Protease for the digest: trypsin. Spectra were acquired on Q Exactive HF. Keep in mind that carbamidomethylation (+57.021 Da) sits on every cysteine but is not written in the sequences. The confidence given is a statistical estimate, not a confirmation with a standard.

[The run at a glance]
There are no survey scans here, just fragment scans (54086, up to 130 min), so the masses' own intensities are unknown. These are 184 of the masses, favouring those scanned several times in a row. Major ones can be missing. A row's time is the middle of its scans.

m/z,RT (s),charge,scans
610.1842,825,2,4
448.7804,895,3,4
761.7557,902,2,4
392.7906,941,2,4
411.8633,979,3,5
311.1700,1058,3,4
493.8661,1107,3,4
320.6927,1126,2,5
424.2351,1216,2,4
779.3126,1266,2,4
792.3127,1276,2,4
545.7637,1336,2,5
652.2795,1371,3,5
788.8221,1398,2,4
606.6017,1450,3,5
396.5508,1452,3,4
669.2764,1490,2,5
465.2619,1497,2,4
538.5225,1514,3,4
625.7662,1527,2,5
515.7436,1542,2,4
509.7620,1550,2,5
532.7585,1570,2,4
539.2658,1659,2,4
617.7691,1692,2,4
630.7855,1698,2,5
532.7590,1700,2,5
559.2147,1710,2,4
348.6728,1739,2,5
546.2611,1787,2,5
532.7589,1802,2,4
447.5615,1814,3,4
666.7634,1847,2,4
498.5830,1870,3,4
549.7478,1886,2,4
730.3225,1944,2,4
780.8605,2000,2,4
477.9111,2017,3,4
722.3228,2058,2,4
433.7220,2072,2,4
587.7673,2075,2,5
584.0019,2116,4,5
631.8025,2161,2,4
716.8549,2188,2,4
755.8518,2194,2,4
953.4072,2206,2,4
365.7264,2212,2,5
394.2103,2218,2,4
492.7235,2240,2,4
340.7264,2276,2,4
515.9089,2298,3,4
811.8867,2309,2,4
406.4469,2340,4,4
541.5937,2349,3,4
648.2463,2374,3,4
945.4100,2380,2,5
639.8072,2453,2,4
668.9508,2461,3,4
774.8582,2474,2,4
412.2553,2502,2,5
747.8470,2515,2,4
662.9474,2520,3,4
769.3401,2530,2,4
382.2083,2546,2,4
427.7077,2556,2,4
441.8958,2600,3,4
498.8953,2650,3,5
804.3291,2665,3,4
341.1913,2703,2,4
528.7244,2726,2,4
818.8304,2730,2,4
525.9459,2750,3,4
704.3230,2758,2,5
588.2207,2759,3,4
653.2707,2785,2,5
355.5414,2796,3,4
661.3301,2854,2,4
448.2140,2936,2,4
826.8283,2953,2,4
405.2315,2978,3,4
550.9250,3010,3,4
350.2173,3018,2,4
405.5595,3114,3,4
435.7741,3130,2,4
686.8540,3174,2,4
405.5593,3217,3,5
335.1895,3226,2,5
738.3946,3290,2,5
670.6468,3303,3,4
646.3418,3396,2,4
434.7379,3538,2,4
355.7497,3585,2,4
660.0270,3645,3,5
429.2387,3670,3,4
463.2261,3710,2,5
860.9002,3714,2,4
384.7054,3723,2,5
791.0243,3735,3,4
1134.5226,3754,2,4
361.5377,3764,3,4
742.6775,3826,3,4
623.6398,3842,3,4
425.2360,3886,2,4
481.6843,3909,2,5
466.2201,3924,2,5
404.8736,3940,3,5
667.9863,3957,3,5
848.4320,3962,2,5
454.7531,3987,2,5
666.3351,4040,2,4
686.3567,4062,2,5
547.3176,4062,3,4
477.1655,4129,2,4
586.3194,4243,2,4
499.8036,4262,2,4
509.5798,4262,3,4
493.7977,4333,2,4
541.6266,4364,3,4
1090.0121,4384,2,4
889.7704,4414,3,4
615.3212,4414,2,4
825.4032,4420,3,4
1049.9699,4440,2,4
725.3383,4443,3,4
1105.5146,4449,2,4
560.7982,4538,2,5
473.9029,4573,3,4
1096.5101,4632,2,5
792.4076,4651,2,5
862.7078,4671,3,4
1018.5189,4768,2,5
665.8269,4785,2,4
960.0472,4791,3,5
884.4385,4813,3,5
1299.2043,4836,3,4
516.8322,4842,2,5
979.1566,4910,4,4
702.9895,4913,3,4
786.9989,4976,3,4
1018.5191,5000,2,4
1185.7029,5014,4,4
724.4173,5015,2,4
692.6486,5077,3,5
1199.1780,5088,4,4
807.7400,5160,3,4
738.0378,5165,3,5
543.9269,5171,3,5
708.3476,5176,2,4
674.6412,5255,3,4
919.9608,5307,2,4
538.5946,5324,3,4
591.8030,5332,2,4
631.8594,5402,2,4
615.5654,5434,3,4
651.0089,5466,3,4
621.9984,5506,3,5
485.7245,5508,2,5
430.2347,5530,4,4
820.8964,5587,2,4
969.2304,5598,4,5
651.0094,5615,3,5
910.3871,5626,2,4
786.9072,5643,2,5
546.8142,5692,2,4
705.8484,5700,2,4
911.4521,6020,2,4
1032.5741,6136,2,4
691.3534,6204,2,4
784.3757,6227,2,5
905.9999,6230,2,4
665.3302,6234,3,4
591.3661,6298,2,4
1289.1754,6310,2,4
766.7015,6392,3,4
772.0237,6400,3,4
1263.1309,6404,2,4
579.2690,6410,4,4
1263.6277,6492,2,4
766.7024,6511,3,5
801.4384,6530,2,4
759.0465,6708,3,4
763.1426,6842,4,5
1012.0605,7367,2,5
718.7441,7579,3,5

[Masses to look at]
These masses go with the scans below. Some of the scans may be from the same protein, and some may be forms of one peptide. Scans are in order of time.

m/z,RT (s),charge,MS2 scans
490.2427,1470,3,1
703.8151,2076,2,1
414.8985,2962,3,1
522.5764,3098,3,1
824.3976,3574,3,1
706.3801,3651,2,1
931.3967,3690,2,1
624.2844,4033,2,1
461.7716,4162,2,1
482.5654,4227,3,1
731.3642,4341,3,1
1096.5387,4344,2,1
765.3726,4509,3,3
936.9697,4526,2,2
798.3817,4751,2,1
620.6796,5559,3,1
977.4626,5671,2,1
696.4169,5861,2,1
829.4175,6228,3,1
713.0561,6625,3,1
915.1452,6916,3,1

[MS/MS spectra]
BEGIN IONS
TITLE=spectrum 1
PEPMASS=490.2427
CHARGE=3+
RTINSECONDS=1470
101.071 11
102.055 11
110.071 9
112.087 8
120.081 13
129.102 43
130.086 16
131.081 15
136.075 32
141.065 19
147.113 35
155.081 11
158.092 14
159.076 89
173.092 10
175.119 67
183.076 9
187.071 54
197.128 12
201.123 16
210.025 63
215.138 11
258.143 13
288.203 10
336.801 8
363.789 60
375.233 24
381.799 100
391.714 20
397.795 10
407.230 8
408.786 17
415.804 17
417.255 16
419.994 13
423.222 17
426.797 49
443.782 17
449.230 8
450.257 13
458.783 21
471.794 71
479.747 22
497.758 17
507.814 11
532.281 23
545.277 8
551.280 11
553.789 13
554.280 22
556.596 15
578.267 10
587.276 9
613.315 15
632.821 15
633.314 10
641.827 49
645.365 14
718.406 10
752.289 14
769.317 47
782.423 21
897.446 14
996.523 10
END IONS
Peak identities: y1 = 175.119 | y3 = 417.255 | y4 = 532.281 | y5 = 645.365 | y6 = 782.423 | y6++ = 391.714 | y7 = 897.446 | y7++ = 449.230 | y8 = 996.523 | y10++ = 613.315 | y11++ = 641.827 | b2 = 187.071 | y1-NH3 = 158.092 | y9-H2O++ = 553.789 | y9-NH3++ = 554.280 | y11-H2O++ = 632.821 | y11-NH3++ = 633.314 | a2 = 159.076 | imm Q = 101.071 | imm H = 110.071 | imm R-NH3 = 112.087
Peptide: DAGTQVDHIDNKR, firm

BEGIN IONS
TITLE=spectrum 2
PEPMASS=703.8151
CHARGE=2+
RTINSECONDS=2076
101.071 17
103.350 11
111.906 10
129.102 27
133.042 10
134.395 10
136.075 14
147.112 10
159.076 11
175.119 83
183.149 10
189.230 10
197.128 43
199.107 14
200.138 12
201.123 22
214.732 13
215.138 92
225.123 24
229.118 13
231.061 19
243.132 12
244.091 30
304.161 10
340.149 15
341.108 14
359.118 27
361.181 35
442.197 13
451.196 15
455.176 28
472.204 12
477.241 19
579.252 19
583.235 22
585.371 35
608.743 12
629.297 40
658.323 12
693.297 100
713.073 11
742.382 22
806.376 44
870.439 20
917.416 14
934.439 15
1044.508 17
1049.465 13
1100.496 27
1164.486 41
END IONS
Peak identities: y1 = 175.119 | y2 = 304.161 | y3 = 451.196 | y4 = 579.252 | y5 = 693.297 | y6 = 806.376 | y7 = 934.439 | y8 = 1049.465 | y9 = 1164.486 | b2 = 243.132 | y5-CH4SO = 629.297 | y6-CH4SO = 742.382 | y7-CH4SO = 870.439 | y7-NH3 = 917.416 | y9-CH4SO = 1100.496 | b2-H2O = 225.123 | b3-H2O = 340.149 | b4-H2O = 455.176 | b5-H2O = 583.235 | a2 = 215.138 | int ID-CO = 201.123 | int ID = 229.118 | int DD = 231.061 | int DQ = 244.091 | int DDQ = 359.118 | int IDDQ = 472.204 | imm Q = 101.071
Peptide: EIDDQINQM[Oxidation]ER, firm

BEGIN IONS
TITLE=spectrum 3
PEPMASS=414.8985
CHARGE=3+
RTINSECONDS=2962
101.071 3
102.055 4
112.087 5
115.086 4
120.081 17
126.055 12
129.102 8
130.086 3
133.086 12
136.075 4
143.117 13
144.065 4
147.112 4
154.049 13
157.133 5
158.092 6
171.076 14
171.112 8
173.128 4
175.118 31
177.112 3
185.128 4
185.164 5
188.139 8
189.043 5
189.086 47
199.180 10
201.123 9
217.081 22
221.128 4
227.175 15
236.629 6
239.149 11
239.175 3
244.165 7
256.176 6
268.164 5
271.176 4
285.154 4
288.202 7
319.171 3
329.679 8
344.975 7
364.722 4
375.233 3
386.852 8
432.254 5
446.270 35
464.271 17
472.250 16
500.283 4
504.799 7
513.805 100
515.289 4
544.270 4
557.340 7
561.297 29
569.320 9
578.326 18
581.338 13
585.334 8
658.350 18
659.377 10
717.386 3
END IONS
Peak identities: y1 = 175.118 | y2 = 288.202 | y4 = 446.270 | y5 = 561.297 | y6 = 658.350 | y6++ = 329.679 | y8++ = 464.271 | y9++ = 513.805 | y10++ = 578.326 | b2 = 217.081 | b4 = 472.250 | b4++ = 236.629 | b5 = 585.334 | y1-NH3 = 158.092 | y2-NH3 = 271.176 | y5-NH3 = 544.270 | y9-H2O++ = 504.799 | y10-H2O++ = 569.320 | a2 = 189.086 | a5 = 557.340 | int VR = 256.176 | imm E = 102.055 | imm R-NH3 = 112.087
Peptide: SEVRLPN[Deamidated]GTIR, firm

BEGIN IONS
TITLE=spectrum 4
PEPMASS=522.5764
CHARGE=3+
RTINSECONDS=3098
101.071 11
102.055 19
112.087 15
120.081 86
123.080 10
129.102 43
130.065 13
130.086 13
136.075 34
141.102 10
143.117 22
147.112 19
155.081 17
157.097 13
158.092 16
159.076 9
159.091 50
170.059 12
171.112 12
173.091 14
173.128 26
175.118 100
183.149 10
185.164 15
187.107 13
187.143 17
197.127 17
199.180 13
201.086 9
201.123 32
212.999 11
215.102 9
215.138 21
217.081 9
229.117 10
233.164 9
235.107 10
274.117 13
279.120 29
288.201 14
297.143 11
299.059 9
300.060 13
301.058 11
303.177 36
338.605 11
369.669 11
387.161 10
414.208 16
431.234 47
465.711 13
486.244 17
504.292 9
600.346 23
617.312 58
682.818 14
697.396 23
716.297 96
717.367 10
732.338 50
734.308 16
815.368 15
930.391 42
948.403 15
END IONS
Peak identities: y1 = 175.118 | y2 = 303.177 | y3 = 431.234 | y4 = 617.312 | y5 = 732.338 | y10++ = 682.818 | b2 = 201.086 | b6 = 734.308 | b8 = 948.403 | y1-NH3 = 158.092 | y3-NH3 = 414.208 | b4-H2O = 486.244 | b6-H2O = 716.297 | b7-H2O = 815.368 | b8-H2O = 930.391 | a1 = 102.055 | a2 = 173.091 | int DV-CO = 187.107 | int DV = 215.102 | int RDD = 387.161 | imm Q = 101.071 | imm R-NH3 = 112.087 | imm F = 120.081 | imm W = 159.091
Peptide: EAFRDDVDWQQR selected as M+1, firm

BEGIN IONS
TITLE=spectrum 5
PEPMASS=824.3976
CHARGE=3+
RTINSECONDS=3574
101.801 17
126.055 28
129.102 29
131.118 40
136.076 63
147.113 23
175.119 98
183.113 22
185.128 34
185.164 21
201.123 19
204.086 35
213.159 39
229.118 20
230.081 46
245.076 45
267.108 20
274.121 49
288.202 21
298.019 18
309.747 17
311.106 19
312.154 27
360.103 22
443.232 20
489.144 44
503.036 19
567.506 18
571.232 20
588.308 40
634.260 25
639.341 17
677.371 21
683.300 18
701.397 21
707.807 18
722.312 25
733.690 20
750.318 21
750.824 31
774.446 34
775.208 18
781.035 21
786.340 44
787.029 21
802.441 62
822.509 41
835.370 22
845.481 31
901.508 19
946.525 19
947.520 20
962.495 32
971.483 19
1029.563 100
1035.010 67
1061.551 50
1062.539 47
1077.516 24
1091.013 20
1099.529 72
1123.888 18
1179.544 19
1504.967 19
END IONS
Peak identities: y1 = 175.119 | y5 = 588.308 | y6 = 701.397 | y7 = 802.441 | y8 = 901.508 | y10 = 1029.563 | y19++ = 1035.010 | y20++ = 1099.529 | y21++ = 1179.544 | b2 = 274.121 | b13++ = 750.318 | b15++ = 835.370 | y20-NH3++ = 1091.013 | b13++ isotope = 750.824
Peptide: LCEGACTIRDEHGAVTIGNIER, good

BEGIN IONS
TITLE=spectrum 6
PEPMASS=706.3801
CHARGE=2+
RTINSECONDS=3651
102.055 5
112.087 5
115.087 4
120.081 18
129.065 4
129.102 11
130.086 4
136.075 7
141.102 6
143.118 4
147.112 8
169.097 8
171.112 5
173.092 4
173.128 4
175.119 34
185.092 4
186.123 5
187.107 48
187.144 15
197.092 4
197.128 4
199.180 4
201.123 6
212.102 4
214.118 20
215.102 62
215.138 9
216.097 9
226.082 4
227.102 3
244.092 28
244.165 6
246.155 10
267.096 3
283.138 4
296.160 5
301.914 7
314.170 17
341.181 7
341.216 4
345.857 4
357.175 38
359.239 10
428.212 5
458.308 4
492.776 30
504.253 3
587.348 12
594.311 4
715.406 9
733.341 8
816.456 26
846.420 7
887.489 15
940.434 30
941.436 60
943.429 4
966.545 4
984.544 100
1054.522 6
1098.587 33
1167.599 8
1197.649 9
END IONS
Peak identities: y1 = 175.119 | y2 = 246.155 | y3 = 359.239 | y4 = 458.308 | y5 = 587.348 | y6 = 715.406 | y7 = 816.456 | y8 = 887.489 | y9 = 984.544 | y9++ = 492.776 | y10 = 1098.587 | y11 = 1197.649 | b2 = 215.102 | b3 = 314.170 | b4 = 428.212 | b2-H2O = 197.092 | b3-H2O = 296.160 | a2 = 187.107 | int PA-CO = 141.102 | int PA = 169.097 | int AT = 173.092 | int VN-CO = 186.123 | int NP = 212.102 | int VN = 214.118 | int NPA = 283.138 | int QEV = 357.175 | imm E = 102.055 | imm R-NH3 = 112.087
Peptide: DVVNPATQEVLAR, firm

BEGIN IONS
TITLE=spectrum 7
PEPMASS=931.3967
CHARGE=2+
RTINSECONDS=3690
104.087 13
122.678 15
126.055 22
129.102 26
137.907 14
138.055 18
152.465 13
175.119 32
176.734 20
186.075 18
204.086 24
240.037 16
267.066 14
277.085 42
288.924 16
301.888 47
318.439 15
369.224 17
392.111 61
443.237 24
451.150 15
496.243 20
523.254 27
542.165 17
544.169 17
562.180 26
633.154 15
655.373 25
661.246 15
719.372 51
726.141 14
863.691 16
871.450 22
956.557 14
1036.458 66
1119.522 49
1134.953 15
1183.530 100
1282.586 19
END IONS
Peak identities: y5 = 523.254 | y7 = 719.372 | y10 = 1036.458 | y11 = 1183.530 | y12 = 1282.586 | b2 = 277.085 | b3 = 392.111 | y1-H2O = 129.102 | y7-CH4SO = 655.373 | y11-CH4SO = 1119.522 | b5-H2O = 562.180 | b6-H2O = 661.246
Peptide: M[Oxidation]EDSTVFSDDPVSM[Oxidation]AAK, good

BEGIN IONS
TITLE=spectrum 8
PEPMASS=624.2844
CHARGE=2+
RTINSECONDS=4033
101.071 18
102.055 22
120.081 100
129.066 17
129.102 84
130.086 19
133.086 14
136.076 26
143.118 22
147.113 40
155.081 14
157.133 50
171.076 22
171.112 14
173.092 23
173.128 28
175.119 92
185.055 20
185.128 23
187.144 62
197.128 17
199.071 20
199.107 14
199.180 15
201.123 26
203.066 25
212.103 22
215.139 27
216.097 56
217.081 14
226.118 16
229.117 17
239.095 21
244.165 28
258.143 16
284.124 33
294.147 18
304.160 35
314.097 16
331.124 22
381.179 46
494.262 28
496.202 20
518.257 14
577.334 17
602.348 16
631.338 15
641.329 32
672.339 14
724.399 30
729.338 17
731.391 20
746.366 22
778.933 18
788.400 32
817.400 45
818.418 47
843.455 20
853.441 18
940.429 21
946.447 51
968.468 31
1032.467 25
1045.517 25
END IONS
Peak identities: y1 = 147.113 | y2 = 294.147 | y3 = 381.179 | y4 = 494.262 | y5 = 641.329 | y6 = 788.400 | y8 = 1032.467 | b2 = 216.097 | b3 = 331.124 | y1-H2O = 129.102 | y1-NH3 = 130.086 | y5-CH4SO = 577.334 | y6-CH4SO = 724.399 | y7-CH4SO = 853.441 | y8-CH4SO = 968.468 | b2-NH3 = 199.071 | b3-NH3 = 314.097 | imm E = 102.055 | imm F = 120.081
Peptide: TNDEFFLSM[Oxidation]K, firm

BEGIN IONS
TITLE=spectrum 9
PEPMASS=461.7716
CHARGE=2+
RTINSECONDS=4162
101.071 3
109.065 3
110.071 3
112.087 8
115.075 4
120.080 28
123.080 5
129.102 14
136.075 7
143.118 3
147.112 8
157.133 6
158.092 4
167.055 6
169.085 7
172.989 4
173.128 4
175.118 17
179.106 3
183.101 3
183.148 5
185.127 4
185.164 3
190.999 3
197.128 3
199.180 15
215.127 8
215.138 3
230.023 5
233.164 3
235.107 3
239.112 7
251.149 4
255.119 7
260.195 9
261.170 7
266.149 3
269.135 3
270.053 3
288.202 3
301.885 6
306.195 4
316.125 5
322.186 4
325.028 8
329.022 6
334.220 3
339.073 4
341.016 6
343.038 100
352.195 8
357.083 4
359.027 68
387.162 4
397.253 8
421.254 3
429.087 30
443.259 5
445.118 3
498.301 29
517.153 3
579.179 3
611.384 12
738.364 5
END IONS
Peak identities: y1 = 147.112 | y2 = 260.195 | y3 = 397.253 | y4 = 498.301 | y5 = 611.384 | y5++ = 306.195 | y1-H2O = 129.102 | imm Q = 101.071 | imm H = 110.071
Peptide: [Gln->pyro-Glu]-QSLLTHLK, fair

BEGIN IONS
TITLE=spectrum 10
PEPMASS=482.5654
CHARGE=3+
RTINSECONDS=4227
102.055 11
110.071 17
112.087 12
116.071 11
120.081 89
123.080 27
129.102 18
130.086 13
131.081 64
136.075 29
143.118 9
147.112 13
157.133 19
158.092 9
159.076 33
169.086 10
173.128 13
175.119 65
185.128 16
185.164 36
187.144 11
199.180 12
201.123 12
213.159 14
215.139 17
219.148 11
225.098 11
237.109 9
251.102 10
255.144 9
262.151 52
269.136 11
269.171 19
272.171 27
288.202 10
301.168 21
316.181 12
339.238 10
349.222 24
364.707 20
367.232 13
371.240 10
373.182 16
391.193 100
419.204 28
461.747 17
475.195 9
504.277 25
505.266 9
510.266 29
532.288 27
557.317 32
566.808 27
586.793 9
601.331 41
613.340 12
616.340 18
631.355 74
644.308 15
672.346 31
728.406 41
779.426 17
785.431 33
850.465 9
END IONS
Peak identities: y1 = 175.119 | y2 = 272.171 | y3 = 371.240 | y4 = 557.317 | y5 = 672.346 | y6 = 785.431 | y7++ = 461.747 | y8++ = 505.266 | y9++ = 586.793 | y10++ = 644.308 | b2 = 159.076 | y1-NH3 = 158.092 | y2-NH3 = 255.144 | a2 = 131.081 | imm H = 110.071 | imm R-NH3 = 112.087 | imm Y = 136.075
Peptide: SADYSHLDWVPR, firm

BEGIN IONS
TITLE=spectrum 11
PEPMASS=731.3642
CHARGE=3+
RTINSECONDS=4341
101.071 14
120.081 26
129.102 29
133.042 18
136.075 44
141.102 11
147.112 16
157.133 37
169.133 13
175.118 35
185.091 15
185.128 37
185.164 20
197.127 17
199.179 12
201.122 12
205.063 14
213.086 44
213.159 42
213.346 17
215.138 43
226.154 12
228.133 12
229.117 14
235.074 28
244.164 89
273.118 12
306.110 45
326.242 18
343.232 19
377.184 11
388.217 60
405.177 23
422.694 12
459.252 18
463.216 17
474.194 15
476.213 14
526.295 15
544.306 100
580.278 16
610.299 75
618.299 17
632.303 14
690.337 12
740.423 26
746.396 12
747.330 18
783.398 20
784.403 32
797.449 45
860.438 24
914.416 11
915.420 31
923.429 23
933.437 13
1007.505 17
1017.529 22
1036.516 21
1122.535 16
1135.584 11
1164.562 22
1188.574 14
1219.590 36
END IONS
Peak identities: y1 = 147.112 | y5 = 544.306 | y7 = 740.423 | y8 = 797.449 | y10 = 1017.529 | y11 = 1164.562 | b2 = 235.074 | b3 = 306.110 | b4 = 405.177 | b5 = 476.213 | b7 = 632.303 | b8 = 747.330 | b10 = 915.420 | y1-H2O = 129.102 | y5-H2O = 526.295 | a4 = 377.184 | int VAG = 228.133 | imm Q = 101.071 | imm Y = 136.075
Peptide: SM[Oxidation]AVAGVDPAIM[Oxidation]GYGPVPATQK, firm

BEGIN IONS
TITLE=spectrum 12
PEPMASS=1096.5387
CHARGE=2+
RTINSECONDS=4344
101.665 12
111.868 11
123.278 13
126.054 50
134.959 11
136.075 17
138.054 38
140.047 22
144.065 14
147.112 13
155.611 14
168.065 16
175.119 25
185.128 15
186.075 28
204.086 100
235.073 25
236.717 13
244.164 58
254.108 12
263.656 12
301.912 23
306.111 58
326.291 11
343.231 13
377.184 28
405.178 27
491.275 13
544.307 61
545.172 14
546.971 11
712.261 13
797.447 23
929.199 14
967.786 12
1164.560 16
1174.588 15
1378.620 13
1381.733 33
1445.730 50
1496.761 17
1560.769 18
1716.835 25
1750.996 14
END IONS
Same neutral mass as scan 11, in a different charge state and at about the same time. The peaks in common include that scan's b2, b3, b4, y1, y5, y8 and y11.
Peak identities: y1 = 147.112 | y5 = 544.307 | y8 = 797.447 | y11 = 1164.560 | y14 = 1445.730 | y15 = 1560.769 | y17 = 1716.835 | b2 = 235.073 | b3 = 306.111 | b4 = 405.178 | y14-CH4SO = 1381.733 | y15-CH4SO = 1496.761 | a4 = 377.184 | imm Y = 136.075
Peptide: SM[Oxidation]AVAGVDPAIM[Oxidation]GYGPVPATQK, good

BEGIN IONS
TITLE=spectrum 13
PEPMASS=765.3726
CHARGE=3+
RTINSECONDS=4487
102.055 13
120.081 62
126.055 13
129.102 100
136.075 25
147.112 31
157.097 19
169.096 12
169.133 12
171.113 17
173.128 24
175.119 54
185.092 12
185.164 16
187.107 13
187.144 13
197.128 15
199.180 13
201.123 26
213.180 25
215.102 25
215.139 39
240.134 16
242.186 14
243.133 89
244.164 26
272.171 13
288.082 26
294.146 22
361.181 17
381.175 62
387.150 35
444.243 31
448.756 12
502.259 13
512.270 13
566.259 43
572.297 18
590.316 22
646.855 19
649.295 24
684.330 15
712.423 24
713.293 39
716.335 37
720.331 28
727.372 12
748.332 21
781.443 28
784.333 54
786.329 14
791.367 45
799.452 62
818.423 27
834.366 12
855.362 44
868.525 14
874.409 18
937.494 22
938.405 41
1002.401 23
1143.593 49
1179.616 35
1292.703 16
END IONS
Peak identities: y1 = 147.112 | y6 = 713.293 | y7 = 784.333 | y8 = 855.362 | y9 = 1002.401 | y14++ = 748.332 | b2 = 243.133 | b6 = 712.423 | b7 = 799.452 | b8++ = 448.756 | b11 = 1179.616 | b11++ = 590.316 | b12 = 1292.703 | b12++ = 646.855 | y1-H2O = 129.102 | y9-CH4SO = 938.405 | y14-CH4SO++ = 716.335 | b7-H2O = 781.443 | a2 = 215.139 | int PPAD = 381.175 | int KDIS = 444.243 | imm E = 102.055
Peptide: IEIKDISPPADLM[Oxidation]AAMSGQM[Dioxidation]K, tentative / IEIKDISPPADLM[Oxidation]AAM[Dioxidation]SGQMK, speculative
Too few site-determining ions to place the modification firmly.

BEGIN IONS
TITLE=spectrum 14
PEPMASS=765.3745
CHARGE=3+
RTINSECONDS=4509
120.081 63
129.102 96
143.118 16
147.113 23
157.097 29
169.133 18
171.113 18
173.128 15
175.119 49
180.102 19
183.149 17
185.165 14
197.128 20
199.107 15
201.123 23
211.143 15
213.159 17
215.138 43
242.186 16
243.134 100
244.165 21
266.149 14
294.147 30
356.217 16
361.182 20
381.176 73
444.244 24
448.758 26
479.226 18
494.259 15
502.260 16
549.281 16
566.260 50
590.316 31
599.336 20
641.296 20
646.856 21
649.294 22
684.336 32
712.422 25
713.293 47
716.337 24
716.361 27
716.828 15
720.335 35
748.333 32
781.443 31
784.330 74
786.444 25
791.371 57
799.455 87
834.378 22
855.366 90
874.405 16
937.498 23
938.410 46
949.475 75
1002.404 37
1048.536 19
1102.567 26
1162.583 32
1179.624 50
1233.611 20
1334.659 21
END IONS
Peak identities: y1 = 147.113 | y6 = 713.293 | y7 = 784.330 | y8 = 855.366 | y9 = 1002.404 | y14++ = 748.333 | b2 = 243.134 | b3 = 356.217 | b5 = 599.336 | b6 = 712.422 | b7 = 799.455 | b8++ = 448.758 | b11 = 1179.624 | b11++ = 590.316 | b12++ = 646.856 | y1-H2O = 129.102 | y9-CH4SO = 938.410 | y14-CH4SO++ = 716.337 | b7-H2O = 781.443 | a2 = 215.138 | int PPA = 266.149 | int PPAD = 381.176 | int KDIS = 444.244 | int PPADL = 494.259 | int PPADLM[Oxidation] = 641.296
Peptide: IEIKDISPPADLM[Oxidation]AAMSGQM[Dioxidation]K, tentative / IEIKDISPPADLM[Oxidation]AAM[Dioxidation]SGQMK, speculative / IEIKDISPPADLMAAM[Dioxidation]SGQM[Oxidation]K, speculative
Too few site-determining ions to place the modification firmly.

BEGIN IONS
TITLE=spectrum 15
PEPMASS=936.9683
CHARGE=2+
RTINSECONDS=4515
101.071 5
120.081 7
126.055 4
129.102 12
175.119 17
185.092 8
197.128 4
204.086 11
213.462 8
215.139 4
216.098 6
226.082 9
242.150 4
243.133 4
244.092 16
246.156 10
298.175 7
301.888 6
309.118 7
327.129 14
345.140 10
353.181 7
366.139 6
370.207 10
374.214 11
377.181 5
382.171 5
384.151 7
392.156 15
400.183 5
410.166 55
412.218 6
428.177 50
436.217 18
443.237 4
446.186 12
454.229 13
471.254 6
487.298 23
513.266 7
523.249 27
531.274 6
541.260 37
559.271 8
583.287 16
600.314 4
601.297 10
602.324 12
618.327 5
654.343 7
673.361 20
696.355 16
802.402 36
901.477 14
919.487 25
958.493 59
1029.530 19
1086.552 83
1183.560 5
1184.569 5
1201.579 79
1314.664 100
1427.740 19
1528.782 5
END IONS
Peak identities: y1 = 175.119 | y2 = 246.156 | y8 = 901.477 | y9 = 958.493 | y10 = 1029.530 | y11 = 1086.552 | y12 = 1201.579 | y12++ = 601.297 | y13 = 1314.664 | y14 = 1427.740 | y15 = 1528.782 | b2 = 244.092 | b3 = 345.140 | b4 = 446.186 | b5 = 559.271 | y4-NH3 = 471.254 | y12-H2O = 1183.560 | b2-H2O = 226.082 | b3-H2O = 327.129 | b4-H2O = 428.177 | b5-H2O = 541.260 | b6-H2O = 654.343 | a2 = 216.098 | a5 = 531.274 | int TI-H2O = 197.128 | int TI = 215.139 | int IE = 243.133 | imm Q = 101.071 | y12-H2O isotope = 1184.569
Peptide: ENTTIIDGAGQAAE[Methyl]IEAR, tentative / ENTTIIDGAGQAAEIE[Methyl]AR, speculative
Too few site-determining ions to place the modification firmly.

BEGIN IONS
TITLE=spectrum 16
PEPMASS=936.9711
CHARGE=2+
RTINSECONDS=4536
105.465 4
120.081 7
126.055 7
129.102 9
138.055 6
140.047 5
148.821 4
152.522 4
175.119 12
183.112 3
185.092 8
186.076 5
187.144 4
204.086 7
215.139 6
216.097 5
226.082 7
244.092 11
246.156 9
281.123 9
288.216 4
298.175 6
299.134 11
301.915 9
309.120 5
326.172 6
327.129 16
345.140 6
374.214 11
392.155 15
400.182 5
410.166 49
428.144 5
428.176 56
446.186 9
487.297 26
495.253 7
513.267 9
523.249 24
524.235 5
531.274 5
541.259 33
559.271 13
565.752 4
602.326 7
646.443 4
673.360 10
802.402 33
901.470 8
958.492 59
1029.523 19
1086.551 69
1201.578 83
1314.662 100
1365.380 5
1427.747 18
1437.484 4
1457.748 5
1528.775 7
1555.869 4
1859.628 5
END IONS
Peak identities: y1 = 175.119 | y2 = 246.156 | y8 = 901.470 | y9 = 958.492 | y10 = 1029.523 | y11 = 1086.551 | y12 = 1201.578 | y13 = 1314.662 | y14 = 1427.747 | b2 = 244.092 | b3 = 345.140 | b4 = 446.186 | b5 = 559.271 | b2-H2O = 226.082 | b3-H2O = 327.129 | b4-H2O = 428.176 | b5-H2O = 541.259 | a2 = 216.097 | a5 = 531.274 | int TI-CO = 187.144 | int TI = 215.139
Peptide: ENTTIIDGAGQAAE[Methyl]IEAR, tentative / ENTTIIDGAGQAAEIE[Methyl]AR, tentative
Too few site-determining ions to place the modification firmly.

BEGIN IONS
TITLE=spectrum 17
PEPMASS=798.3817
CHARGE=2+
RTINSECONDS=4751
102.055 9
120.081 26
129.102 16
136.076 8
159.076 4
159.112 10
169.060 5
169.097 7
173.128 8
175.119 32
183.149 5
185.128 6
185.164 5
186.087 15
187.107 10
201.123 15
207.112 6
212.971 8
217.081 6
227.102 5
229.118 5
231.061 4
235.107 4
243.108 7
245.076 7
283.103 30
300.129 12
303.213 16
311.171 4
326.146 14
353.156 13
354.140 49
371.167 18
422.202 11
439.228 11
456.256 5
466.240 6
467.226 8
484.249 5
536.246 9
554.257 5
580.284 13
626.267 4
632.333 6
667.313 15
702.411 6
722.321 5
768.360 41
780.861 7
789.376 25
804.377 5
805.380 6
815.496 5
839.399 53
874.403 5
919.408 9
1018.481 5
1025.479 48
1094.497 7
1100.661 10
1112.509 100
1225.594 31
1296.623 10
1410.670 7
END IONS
Peak identities: y1 = 175.119 | y4 = 466.240 | y6 = 580.284 | y7 = 667.313 | y8 = 768.360 | y9 = 839.399 | y10 = 1025.479 | y11 = 1112.509 | y12 = 1225.594 | y13 = 1296.623 | y14 = 1410.670 | b2 = 186.087 | b3 = 300.129 | b4 = 371.167 | b5 = 484.249 | y11-H2O = 1094.497 | b2-NH3 = 169.060 | b3-NH3 = 283.103 | b4-H2O = 353.156 | b4-NH3 = 354.140 | b5-NH3 = 467.226 | b6-NH3 = 554.257 | a5 = 456.256 | precursor-H2O++ = 789.376 | int LS-CO = 173.128 | int AL = 185.128 | int LS = 201.123 | int GNA = 243.108 | imm F = 120.081
Peptide: QGNALSWATSGGSGFR, firm

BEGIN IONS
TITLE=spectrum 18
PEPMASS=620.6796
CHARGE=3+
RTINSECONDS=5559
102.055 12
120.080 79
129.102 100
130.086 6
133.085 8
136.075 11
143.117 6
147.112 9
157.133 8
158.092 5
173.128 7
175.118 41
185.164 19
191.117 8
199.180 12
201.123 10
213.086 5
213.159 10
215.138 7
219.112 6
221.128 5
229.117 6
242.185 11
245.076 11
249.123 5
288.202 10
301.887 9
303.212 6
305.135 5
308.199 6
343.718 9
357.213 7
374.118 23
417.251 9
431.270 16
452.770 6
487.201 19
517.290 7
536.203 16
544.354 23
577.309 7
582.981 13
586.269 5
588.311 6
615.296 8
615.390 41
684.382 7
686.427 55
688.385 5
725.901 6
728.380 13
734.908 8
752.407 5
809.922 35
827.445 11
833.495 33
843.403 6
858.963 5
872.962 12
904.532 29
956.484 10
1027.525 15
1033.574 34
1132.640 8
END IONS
Peak identities: none made
Peptide: none found

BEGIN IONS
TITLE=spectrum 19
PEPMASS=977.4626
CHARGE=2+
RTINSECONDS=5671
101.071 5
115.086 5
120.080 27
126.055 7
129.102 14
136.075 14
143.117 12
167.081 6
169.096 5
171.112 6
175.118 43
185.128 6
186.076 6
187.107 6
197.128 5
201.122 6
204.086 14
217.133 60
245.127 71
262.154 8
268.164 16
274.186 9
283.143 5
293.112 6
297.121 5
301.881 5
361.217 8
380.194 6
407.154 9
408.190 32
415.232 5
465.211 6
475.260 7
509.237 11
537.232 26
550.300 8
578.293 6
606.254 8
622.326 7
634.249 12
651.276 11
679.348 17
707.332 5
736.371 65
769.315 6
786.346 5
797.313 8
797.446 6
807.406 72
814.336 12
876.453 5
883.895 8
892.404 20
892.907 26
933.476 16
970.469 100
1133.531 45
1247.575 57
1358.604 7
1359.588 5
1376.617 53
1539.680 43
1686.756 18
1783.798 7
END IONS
Peak identities: y1 = 175.118 | y2 = 274.186 | y3 = 361.217 | y4 = 475.260 | y5 = 622.326 | y6 = 679.348 | y7 = 736.371 | y8 = 807.406 | y9 = 970.469 | y10 = 1133.531 | y11 = 1247.575 | y12 = 1376.617 | y13 = 1539.680 | y14 = 1686.756 | y15 = 1783.798 | y15++ = 892.404 | b2 = 171.112 | b3 = 268.164 | b4 = 415.232 | b5 = 578.293 | b6 = 707.332 | y12-H2O = 1358.604 | y12-NH3 = 1359.588 | y15-NH3++ = 883.895 | a2 = 143.117 | a5 = 550.300 | int SV-H2O = 169.096 | int SV = 187.107 | int PF-CO = 217.133 | int PF = 245.127 | int YE = 293.112 | int YEN = 407.154 | int PFY = 408.190 | int PFYE = 537.232 | int PFYEN = 651.276 | int PFYENY = 814.336 | imm F = 120.080 | imm Y = 136.075 | y15++ isotope = 892.907
Peptide: GLPFYENYYAGGFNSVR, firm

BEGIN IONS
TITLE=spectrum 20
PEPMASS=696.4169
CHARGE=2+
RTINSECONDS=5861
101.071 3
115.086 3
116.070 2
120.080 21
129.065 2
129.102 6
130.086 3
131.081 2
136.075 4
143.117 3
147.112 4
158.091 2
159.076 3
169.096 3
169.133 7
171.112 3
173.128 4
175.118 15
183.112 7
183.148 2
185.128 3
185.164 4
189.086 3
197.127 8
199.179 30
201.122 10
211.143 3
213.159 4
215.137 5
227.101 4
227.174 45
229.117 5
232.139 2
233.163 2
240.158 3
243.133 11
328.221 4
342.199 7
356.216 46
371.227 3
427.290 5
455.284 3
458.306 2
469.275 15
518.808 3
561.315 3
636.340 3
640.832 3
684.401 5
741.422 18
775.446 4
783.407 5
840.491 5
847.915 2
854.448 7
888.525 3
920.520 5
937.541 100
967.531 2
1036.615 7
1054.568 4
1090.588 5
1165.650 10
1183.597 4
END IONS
Peak identities: y1 = 175.118 | y2 = 232.139 | y6 = 684.401 | y7 = 741.422 | y8 = 840.491 | y9 = 937.541 | y9++ = 469.275 | y10 = 1036.615 | y10++ = 518.808 | y11 = 1165.650 | b2 = 227.174 | b3 = 356.216 | b4 = 455.284 | y1-NH3 = 158.091 | y9-NH3 = 920.520 | a2 = 199.179 | a3 = 328.221 | a4 = 427.290 | int VP-CO = 169.133 | int LV-CO = 185.164 | int VP = 197.127 | int EV-CO = 201.122 | int LV = 213.159 | int LE-CO = 215.137 | int EV = 229.117 | int LE = 243.133 | int LEV = 342.199
Peptide: ILEVPVGPE[Methyl]LVGR, tentative

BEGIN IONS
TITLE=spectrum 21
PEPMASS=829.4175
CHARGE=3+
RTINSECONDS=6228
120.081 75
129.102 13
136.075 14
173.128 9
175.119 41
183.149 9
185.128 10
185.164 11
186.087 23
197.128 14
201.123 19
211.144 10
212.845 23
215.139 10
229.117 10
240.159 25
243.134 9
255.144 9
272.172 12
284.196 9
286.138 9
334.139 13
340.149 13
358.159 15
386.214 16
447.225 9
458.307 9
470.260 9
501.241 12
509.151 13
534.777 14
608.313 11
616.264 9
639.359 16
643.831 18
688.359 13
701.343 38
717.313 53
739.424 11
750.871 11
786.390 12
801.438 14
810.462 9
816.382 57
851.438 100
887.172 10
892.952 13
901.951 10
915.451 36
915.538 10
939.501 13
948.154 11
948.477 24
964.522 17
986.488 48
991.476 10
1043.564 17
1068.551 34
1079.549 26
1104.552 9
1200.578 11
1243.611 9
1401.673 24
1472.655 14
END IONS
Peak identities: y1 = 175.119 | y2 = 272.172 | y3 = 386.214 | y4 = 501.241 | y5 = 616.264 | y6 = 717.313 | y7 = 816.382 | y8 = 915.451 | y9 = 986.488 | y11 = 1200.578 | b7 = 739.424 | b8 = 810.462 | b9 = 939.501 | b9++ = 470.260 | b10 = 1068.551 | b10++ = 534.777 | b11++ = 608.313 | b12++ = 643.831 | b13 = 1401.673 | b13++ = 701.343 | b14++ = 750.871 | b15++ = 786.390 | y2-NH3 = 255.144 | precursor++ = 1243.611 | int VT-CO = 173.128 | int PL-CO = 183.149 | int AI = 185.128 | int VT = 201.123 | int PL = 211.144 | int ADV = 286.138 | int FAD = 334.139 | imm F = 120.081
Peptide: RPLMGAIAEEFADVAVVTDDNPR, firm

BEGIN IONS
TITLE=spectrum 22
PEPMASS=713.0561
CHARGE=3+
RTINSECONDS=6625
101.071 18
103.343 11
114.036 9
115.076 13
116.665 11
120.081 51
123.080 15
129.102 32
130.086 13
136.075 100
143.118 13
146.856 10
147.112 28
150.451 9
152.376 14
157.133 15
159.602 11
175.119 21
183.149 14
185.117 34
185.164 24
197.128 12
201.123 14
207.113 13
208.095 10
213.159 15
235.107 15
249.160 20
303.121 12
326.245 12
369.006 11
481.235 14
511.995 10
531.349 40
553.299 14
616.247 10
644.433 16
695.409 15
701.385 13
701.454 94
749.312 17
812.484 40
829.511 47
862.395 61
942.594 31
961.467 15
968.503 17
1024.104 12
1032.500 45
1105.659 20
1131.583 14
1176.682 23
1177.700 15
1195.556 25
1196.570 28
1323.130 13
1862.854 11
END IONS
Peak identities: y1 = 147.112 | y5 = 531.349 | y6 = 644.433 | y7 = 701.454 | y8 = 829.511 | y9 = 942.594 | y10 = 1105.659 | b7 = 749.312 | b8 = 862.395 | b9 = 961.467 | b9++ = 481.235 | b10 = 1032.500 | b11 = 1195.556 | y1-H2O = 129.102 | y1-NH3 = 130.086 | y8-NH3 = 812.484 | b10-CH4SO = 968.503 | int LV-CO = 185.164 | int AY-CO = 207.113 | int LV = 213.159 | int AY = 235.107 | imm Q = 101.071 | imm Y = 136.075
Peptide: GKTEM[Oxidation]DALVAYLQGLGTIIK, firm

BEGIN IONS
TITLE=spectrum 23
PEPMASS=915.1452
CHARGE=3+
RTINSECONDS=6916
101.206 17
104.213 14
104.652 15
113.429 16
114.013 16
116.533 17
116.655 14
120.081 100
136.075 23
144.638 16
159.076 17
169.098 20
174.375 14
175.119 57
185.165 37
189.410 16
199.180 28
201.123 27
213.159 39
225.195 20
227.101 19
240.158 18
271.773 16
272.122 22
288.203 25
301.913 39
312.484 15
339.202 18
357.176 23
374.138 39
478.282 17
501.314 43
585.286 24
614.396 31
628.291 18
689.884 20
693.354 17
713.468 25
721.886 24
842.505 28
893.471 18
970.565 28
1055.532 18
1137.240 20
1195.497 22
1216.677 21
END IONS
Peak identities: y1 = 175.119 | y2 = 288.203 | y4 = 501.314 | y5 = 614.396 | y6 = 713.468 | y7 = 842.505 | y8 = 970.565 | y10 = 1216.677 | y12++ = 721.886 | b2 = 213.159 | y12-CH4SO++ = 689.884 | b10-H2O = 1055.532 | a2 = 185.165 | int SA = 159.076 | int EP = 227.101 | int VQE = 357.176 | int PEM[Oxidation] = 374.138 | int PTSALD = 585.286 | imm F = 120.081
Peptide: VILFDEPTSALDPEM[Oxidation]VQEVLNVIR, good

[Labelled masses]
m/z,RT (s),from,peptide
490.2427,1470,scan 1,DAGTQVDHIDNKR
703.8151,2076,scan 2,EIDDQINQM[Oxidation]ER
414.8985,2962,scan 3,SEVRLPN[Deamidated]GTIR
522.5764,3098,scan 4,EAFRDDVDWQQR selected as M+1
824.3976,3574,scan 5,LCEGACTIRDEHGAVTIGNIER
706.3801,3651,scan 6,DVVNPATQEVLAR
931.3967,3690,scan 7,M[Oxidation]EDSTVFSDDPVSM[Oxidation]AAK
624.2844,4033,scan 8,TNDEFFLSM[Oxidation]K
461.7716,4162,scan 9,[Gln->pyro-Glu]-QSLLTHLK (uncertain)
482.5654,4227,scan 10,SADYSHLDWVPR
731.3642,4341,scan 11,SM[Oxidation]AVAGVDPAIM[Oxidation]GYGPVPATQK
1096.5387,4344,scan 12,SM[Oxidation]AVAGVDPAIM[Oxidation]GYGPVPATQK
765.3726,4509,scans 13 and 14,IEIKDISPPADLM[Oxidation]AAMSGQM[Dioxidation]K (site uncertain)
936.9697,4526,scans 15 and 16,ENTTIIDGAGQAAE[Methyl]IEAR (site uncertain)
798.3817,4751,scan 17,QGNALSWATSGGSGFR
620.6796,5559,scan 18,unlabelled
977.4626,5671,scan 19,GLPFYENYYAGGFNSVR
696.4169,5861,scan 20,ILEVPVGPE[Methyl]LVGR (only a guess)
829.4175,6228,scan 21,RPLMGAIAEEFADVAVVTDDNPR
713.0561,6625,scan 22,GKTEM[Oxidation]DALVAYLQGLGTIIK
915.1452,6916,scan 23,VILFDEPTSALDPEM[Oxidation]VQEVLNVIR